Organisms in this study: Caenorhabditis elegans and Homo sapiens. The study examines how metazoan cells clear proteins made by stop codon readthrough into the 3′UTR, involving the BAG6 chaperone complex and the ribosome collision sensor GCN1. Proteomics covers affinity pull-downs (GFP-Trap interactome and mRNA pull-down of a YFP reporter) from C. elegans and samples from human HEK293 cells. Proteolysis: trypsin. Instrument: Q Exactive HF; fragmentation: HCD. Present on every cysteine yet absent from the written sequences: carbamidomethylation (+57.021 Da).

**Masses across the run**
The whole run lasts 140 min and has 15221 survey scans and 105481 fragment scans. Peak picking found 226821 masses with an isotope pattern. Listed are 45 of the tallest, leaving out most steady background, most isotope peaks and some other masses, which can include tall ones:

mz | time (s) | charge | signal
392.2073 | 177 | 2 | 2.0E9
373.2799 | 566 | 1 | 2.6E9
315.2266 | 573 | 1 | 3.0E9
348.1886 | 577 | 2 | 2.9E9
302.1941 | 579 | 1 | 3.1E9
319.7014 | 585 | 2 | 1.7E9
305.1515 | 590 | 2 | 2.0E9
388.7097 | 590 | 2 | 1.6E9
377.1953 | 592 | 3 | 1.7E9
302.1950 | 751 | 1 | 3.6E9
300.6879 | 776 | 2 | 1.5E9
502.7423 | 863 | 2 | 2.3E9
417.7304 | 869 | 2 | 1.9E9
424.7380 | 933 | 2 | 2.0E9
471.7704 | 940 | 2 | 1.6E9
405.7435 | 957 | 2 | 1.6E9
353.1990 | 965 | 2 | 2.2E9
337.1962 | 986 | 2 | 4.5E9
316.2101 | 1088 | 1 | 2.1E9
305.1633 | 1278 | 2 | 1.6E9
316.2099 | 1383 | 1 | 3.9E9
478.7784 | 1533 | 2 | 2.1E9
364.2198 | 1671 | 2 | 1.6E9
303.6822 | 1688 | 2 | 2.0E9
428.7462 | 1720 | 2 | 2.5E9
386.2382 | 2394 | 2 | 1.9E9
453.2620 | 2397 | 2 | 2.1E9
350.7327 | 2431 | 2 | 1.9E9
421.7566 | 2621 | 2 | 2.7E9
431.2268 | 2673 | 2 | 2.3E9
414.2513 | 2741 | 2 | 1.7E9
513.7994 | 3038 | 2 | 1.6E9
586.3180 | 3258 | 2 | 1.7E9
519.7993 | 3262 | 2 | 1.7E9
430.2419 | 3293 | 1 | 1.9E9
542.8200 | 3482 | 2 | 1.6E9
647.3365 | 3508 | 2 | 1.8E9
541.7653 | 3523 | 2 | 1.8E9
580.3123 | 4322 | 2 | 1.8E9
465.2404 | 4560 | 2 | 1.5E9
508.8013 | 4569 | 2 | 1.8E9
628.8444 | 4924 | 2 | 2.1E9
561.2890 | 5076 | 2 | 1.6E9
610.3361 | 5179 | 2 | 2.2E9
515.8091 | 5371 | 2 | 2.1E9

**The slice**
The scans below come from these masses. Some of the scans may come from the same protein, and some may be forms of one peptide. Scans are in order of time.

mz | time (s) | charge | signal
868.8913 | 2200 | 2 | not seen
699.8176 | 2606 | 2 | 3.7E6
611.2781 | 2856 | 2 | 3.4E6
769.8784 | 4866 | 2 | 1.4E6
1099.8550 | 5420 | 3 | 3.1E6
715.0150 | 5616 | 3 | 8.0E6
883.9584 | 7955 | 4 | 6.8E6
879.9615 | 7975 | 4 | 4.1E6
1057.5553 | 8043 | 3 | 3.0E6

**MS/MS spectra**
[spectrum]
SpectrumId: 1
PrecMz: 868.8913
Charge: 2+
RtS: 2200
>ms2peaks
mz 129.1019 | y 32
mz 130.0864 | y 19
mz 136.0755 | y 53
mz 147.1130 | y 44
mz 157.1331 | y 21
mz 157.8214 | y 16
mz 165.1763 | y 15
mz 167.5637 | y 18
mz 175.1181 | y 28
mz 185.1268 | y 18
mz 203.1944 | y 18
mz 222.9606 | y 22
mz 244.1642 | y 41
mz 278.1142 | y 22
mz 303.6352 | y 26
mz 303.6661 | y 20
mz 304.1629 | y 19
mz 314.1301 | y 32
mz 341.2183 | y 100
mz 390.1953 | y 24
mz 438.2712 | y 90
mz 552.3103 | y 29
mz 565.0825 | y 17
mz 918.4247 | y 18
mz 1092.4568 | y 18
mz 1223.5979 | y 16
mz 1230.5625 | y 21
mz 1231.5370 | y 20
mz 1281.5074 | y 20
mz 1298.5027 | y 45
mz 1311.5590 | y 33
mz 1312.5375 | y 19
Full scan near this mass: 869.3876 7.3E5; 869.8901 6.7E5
Identified fragments:
y1 147.1130
y2 244.1642
y3 341.2183
y4 438.2712
y5 552.3103
b2 278.1142
b10 1298.5027
y1-H2O 129.1019
y1-NH3 130.0864
immonium Y 136.0755
Matches:
1. YNQTHYDFDNPPPK via the M+1 peak 0.90
Protein: Splicing factor Cactin (CACTIN, Q8WUQ7, Homo sapiens)

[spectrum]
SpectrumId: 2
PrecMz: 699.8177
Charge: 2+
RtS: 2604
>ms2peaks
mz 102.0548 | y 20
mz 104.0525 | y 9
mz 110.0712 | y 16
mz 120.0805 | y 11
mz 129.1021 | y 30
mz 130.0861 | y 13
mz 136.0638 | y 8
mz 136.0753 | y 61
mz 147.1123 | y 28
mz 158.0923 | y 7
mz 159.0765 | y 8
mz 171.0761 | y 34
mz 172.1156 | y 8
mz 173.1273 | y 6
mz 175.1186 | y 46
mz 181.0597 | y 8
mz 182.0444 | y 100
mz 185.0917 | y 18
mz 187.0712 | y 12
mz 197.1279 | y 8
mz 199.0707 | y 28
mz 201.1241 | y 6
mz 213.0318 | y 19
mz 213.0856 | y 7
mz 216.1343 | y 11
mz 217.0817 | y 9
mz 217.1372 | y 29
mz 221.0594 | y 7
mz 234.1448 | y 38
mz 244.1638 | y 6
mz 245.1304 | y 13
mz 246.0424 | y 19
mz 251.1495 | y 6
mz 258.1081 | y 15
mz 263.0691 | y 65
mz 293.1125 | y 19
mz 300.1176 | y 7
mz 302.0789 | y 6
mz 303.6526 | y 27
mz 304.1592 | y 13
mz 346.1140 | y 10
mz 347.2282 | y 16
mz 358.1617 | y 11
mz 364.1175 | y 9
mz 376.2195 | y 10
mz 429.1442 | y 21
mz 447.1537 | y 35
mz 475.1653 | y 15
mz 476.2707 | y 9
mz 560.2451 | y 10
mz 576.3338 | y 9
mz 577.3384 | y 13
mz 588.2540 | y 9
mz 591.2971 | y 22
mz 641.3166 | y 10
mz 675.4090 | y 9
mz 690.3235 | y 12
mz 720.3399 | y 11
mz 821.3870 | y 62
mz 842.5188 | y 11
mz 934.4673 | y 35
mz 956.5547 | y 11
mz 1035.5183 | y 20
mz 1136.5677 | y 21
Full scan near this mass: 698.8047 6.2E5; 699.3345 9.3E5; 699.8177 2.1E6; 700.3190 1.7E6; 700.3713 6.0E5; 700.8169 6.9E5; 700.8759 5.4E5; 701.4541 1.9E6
Identified fragments:
y1 147.1123
y2 234.1448
y3 347.2282
y4 476.2707
y5 591.2971
y6 720.3399
y7 821.3870
y8 934.4673
y9 1035.5183
y10 1136.5677
b2 263.0691
b3 364.1175
y1-H2O 129.1021
y1-NH3 130.0861
y2-H2O 216.1343
b2-CH4SO 199.0707
b3-CH4SO 300.1176
b4-H2O 447.1537
DEI internal 358.1617
TEDE internal 475.1653
immonium E 102.0548
immonium M 104.0525
Matches:
1. DM(ox)TTITEDEISK 0.99
Protein: Splicing factor Cactin (CACTIN, Q8WUQ7, Homo sapiens)

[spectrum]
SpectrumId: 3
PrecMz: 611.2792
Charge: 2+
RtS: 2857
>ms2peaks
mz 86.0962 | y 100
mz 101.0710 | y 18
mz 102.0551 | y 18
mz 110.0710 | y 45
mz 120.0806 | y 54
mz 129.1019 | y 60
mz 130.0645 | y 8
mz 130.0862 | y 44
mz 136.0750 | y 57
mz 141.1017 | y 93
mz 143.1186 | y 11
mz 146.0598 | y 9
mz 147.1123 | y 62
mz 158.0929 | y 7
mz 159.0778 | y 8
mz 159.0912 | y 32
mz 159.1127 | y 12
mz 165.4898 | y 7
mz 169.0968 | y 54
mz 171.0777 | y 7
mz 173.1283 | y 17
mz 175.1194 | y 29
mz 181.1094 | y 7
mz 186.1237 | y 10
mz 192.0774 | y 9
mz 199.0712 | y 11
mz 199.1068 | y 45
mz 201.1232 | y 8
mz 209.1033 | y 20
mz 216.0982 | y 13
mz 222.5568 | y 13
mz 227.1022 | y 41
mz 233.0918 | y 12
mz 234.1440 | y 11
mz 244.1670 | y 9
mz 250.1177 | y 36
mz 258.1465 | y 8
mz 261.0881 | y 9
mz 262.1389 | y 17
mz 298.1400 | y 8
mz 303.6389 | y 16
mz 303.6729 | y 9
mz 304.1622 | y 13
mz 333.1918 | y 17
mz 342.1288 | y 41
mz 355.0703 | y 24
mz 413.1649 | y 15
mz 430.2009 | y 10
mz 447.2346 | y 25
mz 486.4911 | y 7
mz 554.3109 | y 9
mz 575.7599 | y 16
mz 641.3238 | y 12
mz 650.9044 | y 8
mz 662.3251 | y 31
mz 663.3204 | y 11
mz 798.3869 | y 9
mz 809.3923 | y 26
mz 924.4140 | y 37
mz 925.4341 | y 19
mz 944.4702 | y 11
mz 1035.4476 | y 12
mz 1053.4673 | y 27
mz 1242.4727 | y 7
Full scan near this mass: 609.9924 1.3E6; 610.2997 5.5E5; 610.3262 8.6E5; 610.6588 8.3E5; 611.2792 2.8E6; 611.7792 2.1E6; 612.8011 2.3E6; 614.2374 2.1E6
Identified fragments:
y1 147.1123
y2 333.1918
y3 447.2346
y5 662.3251
y6 809.3923
y7 924.4140
y8 1053.4673
y9^2+ 575.7599
b2 169.0968
b3 298.1400
b4 413.1649
y1-H2O 129.1019
y1-NH3 130.0862
y8-H2O 1035.4476
a2 141.1017
PED internal 342.1288
immonium Q 101.0710
immonium E 102.0551
immonium F 120.0806
immonium W 159.0912
Matches:
1. APEDFSQNWK 0.99
Protein: RNA exonuclease 4 (REXO4, Q9GZR2, Homo sapiens)

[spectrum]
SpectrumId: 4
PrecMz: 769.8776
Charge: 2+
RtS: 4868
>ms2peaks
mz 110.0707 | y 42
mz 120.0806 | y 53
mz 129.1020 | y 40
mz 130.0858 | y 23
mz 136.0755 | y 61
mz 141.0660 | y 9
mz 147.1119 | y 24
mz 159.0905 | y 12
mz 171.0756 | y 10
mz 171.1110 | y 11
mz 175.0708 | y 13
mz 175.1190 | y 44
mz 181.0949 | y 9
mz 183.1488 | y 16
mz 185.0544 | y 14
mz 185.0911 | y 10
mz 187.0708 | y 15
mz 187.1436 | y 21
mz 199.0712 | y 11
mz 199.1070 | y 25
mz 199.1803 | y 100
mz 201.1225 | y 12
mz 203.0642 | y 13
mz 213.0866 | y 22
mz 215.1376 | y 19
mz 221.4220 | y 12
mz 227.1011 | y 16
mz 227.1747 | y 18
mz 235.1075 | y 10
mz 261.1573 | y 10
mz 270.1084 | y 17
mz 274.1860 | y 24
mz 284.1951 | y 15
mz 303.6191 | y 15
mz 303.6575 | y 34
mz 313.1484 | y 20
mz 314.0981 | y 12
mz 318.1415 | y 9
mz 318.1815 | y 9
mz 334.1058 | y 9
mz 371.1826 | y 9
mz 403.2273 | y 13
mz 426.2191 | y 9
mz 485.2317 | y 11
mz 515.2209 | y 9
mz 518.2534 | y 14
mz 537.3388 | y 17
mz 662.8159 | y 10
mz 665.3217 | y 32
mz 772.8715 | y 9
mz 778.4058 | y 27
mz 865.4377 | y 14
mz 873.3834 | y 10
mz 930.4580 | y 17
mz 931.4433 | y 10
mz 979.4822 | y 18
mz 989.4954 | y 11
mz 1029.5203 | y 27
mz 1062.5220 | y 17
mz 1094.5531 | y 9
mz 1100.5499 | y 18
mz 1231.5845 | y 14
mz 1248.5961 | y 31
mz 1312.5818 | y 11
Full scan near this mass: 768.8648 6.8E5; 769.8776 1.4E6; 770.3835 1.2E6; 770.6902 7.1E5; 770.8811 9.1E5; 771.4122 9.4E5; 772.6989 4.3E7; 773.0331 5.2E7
Identified fragments:
y1 175.1190
y2 274.1860
y3 403.2273
y4 518.2534
y5 665.3217
y6 778.4058
y7 865.4377
y8 979.4822
y11 1312.5818
b2 227.1747
b3 284.1951
y9-CH4SO 1062.5220
a2 199.1803
GEM(ox) internal 334.1058
immonium F 120.0806
Matches:
1. LIGEM(ox)NSLFDEVR 0.99
Protein: Syntaxin-18 (STX18, Q9P2W9, Homo sapiens)

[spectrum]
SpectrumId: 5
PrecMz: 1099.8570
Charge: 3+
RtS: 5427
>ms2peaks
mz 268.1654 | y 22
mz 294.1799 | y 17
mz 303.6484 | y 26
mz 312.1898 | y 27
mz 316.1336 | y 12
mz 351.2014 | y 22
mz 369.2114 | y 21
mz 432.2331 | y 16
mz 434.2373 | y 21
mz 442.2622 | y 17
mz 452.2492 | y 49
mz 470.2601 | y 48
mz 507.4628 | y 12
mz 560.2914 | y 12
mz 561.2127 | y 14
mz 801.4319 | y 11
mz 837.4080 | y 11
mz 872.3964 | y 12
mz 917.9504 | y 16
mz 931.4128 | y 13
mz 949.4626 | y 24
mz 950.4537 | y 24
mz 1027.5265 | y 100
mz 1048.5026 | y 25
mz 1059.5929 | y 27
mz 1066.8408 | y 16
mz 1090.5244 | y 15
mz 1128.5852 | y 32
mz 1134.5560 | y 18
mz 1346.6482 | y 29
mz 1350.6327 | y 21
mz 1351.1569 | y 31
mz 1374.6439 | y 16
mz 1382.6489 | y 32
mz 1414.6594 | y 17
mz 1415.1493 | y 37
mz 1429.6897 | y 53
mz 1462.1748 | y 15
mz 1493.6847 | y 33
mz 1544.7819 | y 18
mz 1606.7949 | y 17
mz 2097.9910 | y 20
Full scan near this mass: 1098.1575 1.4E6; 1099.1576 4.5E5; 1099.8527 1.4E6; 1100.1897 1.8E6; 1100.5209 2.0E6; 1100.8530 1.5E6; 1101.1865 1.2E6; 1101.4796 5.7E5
Identified fragments:
y3 432.2331
y4 560.2914
y6 801.4319
y8 1027.5265
y9 1128.5852
y11 1346.6482
y12 1493.6847
y16^2+ 949.4626
y18^2+ 1048.5026
y20^2+ 1134.5560
y25^2+ 1414.6594
b3 312.1898
b4 369.2114
b5 470.2601
y12-CH4SO 1429.6897
y19-NH3^2+ 1090.5244
b3-H2O 294.1799
b4-H2O 351.2014
b5-H2O 452.2492
b14-H2O 1382.6489
a5 442.2622
PIG internal 268.1654
PAM(ox) internal 316.1336
PAM(ox)NM internal 561.2127
y25^2+ M+1 1415.1493
Matches:
1. TPIGTPAM(ox)NMATPTPGHIM(ox)SMTPEQLQAWR 0.50
2. TPIGTPAMNM(ox)ATPTPGHIM(ox)SMTPEQLQAWR 0.35
The site of the modification is ambiguous.
Protein: Splicing factor 3B subunit 1 (SF3B1, O75533, Homo sapiens)

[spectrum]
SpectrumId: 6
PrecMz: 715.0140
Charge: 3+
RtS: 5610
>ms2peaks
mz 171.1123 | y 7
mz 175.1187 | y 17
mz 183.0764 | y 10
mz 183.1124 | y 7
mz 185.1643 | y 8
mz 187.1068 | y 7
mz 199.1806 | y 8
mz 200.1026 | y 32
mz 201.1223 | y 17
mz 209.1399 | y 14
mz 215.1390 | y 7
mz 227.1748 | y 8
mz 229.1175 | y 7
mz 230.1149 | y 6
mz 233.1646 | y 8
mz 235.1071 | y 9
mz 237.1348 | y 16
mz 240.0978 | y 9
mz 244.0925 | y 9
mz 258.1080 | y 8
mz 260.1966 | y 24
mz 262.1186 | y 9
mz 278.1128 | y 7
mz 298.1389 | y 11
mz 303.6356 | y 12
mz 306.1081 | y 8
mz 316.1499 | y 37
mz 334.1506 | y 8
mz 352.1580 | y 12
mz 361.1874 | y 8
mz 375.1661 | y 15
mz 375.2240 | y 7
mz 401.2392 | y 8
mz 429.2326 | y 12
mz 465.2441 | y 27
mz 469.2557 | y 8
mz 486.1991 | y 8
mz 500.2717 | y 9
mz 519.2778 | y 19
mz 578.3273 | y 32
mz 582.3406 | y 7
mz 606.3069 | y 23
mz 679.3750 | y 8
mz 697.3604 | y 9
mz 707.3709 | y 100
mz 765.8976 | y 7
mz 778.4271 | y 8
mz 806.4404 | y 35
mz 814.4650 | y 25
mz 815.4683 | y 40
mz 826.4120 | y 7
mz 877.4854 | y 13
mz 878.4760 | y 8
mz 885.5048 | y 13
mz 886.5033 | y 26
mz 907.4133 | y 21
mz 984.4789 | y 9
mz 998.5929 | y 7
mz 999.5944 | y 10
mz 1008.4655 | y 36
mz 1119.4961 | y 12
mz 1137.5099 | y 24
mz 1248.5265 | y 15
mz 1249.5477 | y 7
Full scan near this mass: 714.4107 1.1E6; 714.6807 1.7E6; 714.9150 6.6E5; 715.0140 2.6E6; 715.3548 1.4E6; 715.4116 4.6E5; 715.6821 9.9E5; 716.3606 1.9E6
Identified fragments:
y1 175.1187
y3 469.2557
y4 582.3406
y5 697.3604
y6 826.4120
y8 984.4789
b2-NH3 240.0978
Matches:
1. QQLQVTGDASESAEDIFFR via the M+2 peak 0.75
2. Q(deam)QLQVTGDASESAEDIFFR via the M+1 peak 0.05
Deamidation and a 13C precursor both add about 1 Da.
Protein: Splicing factor Cactin (CACTIN, Q8WUQ7, Homo sapiens), if the peptide is right

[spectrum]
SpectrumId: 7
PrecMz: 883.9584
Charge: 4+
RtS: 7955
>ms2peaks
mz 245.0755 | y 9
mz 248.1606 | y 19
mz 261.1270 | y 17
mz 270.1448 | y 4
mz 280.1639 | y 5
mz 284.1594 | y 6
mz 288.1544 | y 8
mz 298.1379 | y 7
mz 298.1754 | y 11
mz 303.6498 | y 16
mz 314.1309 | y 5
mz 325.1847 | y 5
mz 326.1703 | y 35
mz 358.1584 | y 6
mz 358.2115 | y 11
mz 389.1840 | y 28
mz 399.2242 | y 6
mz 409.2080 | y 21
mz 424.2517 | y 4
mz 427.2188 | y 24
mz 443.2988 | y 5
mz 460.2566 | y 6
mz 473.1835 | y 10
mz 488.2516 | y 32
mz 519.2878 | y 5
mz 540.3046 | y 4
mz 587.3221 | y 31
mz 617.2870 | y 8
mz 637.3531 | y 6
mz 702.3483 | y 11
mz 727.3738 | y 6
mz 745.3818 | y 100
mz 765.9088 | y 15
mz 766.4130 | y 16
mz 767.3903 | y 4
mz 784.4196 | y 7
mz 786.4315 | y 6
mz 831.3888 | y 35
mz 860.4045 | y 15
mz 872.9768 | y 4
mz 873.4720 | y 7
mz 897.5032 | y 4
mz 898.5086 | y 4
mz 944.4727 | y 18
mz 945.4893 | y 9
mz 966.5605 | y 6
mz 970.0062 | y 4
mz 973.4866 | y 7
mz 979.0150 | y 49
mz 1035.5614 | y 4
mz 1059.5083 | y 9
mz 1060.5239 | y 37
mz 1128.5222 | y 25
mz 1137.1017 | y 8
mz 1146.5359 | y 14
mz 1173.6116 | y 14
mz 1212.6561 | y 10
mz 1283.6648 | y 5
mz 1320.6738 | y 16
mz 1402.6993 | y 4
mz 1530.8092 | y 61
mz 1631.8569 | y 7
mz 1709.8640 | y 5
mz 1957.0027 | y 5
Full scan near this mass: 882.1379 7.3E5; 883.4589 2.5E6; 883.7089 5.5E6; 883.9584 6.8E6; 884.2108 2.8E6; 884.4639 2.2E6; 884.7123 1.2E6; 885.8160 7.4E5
Identified fragments:
y2 248.1606
y4 519.2878
y6 745.3818
y7 860.4045
y8 973.4866
y9 1060.5239
y10 1173.6116
y11 1320.6738
y13 1530.8092
y13^2+ 765.9088
y14 1631.8569
y15^2+ 872.9768
y17 1957.0027
y17^2+ 979.0150
y18^2+ 1035.5614
b2 261.1270
b3 389.1840
b4 488.2516
b5 587.3221
b6 702.3483
b7 831.3888
b8 944.4727
b9 1059.5083
b10 1146.5359
y6-H2O 727.3738
y17-H2O^2+ 970.0062
b3-CH4SO 325.1847
b4-CH4SO 424.2517
b7-CH4SO 767.3903
b10-H2O 1128.5222
a4 460.2566
DE internal 245.0755
LPD internal 326.1703
DEI internal 358.1584
PLF internal 358.2115
TLPD internal 427.2188
DEID internal 473.1835
PDLTPL internal 637.3531
y13^2+ M+1 766.4130
y15^2+ M+1 873.4720
Matches:
1. M(ox)IQVVDEIDSITTLPDLTPLFISIDPERDTK via the M+2 peak 0.99
Protein: Protein SCO1 homolog, mitochondrial (SCO1, O75880, Homo sapiens)

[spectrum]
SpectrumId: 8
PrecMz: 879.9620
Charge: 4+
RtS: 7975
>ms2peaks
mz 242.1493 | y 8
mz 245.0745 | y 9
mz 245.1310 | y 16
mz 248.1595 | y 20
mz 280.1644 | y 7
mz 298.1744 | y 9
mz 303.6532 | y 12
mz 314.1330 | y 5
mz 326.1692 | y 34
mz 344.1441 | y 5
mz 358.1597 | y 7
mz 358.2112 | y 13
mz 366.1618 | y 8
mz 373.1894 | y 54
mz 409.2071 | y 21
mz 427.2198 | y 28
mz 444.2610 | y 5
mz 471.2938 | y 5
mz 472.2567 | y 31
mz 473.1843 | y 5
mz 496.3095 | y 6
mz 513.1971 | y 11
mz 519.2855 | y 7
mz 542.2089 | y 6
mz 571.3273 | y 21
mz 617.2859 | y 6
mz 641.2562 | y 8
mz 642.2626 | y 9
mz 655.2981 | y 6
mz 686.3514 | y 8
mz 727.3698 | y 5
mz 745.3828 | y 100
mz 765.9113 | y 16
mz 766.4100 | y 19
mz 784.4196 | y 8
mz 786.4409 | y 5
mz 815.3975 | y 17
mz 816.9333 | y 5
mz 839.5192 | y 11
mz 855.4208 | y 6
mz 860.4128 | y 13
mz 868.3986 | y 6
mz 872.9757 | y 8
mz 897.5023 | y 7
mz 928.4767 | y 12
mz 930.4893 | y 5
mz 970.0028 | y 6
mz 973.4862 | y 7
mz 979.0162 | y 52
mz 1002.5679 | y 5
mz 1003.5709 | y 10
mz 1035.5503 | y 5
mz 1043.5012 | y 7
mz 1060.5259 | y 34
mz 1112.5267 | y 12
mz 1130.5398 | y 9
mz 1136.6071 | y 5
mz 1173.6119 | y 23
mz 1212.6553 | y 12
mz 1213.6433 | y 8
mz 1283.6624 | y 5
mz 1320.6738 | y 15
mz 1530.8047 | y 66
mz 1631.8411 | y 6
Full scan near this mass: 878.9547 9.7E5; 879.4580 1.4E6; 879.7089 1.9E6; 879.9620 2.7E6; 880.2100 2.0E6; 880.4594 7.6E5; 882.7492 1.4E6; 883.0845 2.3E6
Identified fragments:
y2 248.1595
y4 519.2855
y6 745.3828
y7 860.4128
y8 973.4862
y9 1060.5259
y10 1173.6119
y11 1320.6738
y13 1530.8047
y13^2+ 765.9113
y14 1631.8411
y15^2+ 872.9757
y16^2+ 930.4893
y17^2+ 979.0162
y18^2+ 1035.5503
y20^2+ 1136.6071
b2 245.1310
b3 373.1894
b4 472.2567
b5 571.3273
b6 686.3514
b7 815.3975
b8 928.4767
b9 1043.5012
b10 1130.5398
y6-H2O 727.3698
y17-H2O^2+ 970.0028
b10-H2O 1112.5267
a4 444.2610
IQ internal 242.1493
DE internal 245.0745
LPD internal 326.1692
VDE internal 344.1441
DEI internal 358.1597
PLF internal 358.2112
TLPD internal 427.2198
PLFI internal 471.2938
DEID internal 473.1843
y13^2+ M+1 766.4100
Matches:
1. MIQVVDEIDSITTLPDLTPLFISIDPERDTK via the M+2 peak 0.99
Protein: Protein SCO1 homolog, mitochondrial (SCO1, O75880, Homo sapiens)

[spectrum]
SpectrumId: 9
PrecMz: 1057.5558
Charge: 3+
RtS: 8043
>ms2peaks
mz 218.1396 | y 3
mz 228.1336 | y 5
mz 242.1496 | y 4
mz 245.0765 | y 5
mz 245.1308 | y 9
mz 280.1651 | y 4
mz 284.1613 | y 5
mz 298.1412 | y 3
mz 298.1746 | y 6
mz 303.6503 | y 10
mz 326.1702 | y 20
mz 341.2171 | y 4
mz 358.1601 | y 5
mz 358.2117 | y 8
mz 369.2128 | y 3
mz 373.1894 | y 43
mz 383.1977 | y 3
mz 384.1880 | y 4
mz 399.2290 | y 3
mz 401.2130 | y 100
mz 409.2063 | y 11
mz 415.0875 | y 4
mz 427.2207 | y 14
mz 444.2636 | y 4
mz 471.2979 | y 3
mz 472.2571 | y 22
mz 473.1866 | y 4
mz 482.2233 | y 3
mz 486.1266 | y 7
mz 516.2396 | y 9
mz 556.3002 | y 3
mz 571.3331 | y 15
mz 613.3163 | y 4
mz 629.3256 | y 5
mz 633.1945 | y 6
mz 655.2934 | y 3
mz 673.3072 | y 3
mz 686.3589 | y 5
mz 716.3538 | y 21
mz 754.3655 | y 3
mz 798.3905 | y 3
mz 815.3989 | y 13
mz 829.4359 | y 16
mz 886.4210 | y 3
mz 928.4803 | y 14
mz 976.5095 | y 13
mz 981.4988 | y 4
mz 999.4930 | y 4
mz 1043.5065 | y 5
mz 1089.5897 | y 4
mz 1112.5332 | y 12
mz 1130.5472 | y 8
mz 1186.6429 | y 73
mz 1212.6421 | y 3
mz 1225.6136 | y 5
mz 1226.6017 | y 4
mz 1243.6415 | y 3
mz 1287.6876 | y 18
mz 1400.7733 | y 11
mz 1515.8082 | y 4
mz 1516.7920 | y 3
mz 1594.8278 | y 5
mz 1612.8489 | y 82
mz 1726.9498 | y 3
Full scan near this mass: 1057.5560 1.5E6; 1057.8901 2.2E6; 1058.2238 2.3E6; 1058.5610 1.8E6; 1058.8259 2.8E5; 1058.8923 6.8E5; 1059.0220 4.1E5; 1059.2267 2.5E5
Identified fragments:
y3 401.2130
y4 516.2396
y5 629.3256
y6 716.3538
y7 829.4359
y8 976.5095
y9 1089.5897
y10 1186.6429
y11 1287.6876
y12 1400.7733
y13 1515.8082
y14 1612.8489
b2 245.1308
b3 373.1894
b4 472.2571
b5 571.3331
b6 686.3589
b7 815.3989
b8 928.4803
b9 1043.5065
b10 1130.5472
y3-H2O 383.1977
y3-NH3 384.1880
y14-H2O 1594.8278
b10-H2O 1112.5332
b11-H2O 1225.6136
b11-NH3 1226.6017
a4 444.2636
QV internal 228.1336
IQ internal 242.1496
DE internal 245.0765
LPD internal 326.1702
IQV internal 341.2171
DEI internal 358.1601
PLF internal 358.2117
TLPD internal 427.2207
PLFI internal 471.2979
DEID internal 473.1866
Matches:
1. MIQVVDEIDSITTLPDLTPLFISIDPER 0.99
Protein: Protein SCO1 homolog, mitochondrial (SCO1, O75880, Homo sapiens)

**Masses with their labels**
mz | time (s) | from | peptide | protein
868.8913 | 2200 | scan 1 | YNQTHYDFDNPPPK via the M+1 peak | CACTIN
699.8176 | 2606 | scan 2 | DM(ox)TTITEDEISK | CACTIN
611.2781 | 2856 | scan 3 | APEDFSQNWK | REXO4
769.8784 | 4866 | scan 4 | LIGEM(ox)NSLFDEVR | STX18
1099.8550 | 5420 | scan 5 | TPIGTPAM(ox)NMATPTPGHIM(ox)SMTPEQLQAWR (site uncertain) | SF3B1
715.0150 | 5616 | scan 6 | QQLQVTGDASESAEDIFFR via the M+2 peak (uncertain) | CACTIN, if the peptide is right
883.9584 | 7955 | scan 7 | M(ox)IQVVDEIDSITTLPDLTPLFISIDPERDTK via the M+2 peak | SCO1
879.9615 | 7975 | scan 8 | MIQVVDEIDSITTLPDLTPLFISIDPERDTK via the M+2 peak | SCO1
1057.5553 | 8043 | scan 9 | MIQVVDEIDSITTLPDLTPLFISIDPER | SCO1

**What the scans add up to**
- Scans 1 and 2: 2 peptides of Splicing factor Cactin (CACTIN, Q8WUQ7, Homo sapiens). These scans cover residues 365-376 and 658-671 of its 758 residues. Scan 6 may belong here too.
- Scans 7, 8 and 9: 2 peptides of Protein SCO1 homolog, mitochondrial (SCO1, O75880, Homo sapiens). These scans cover residues 180-210 of its 301 residues.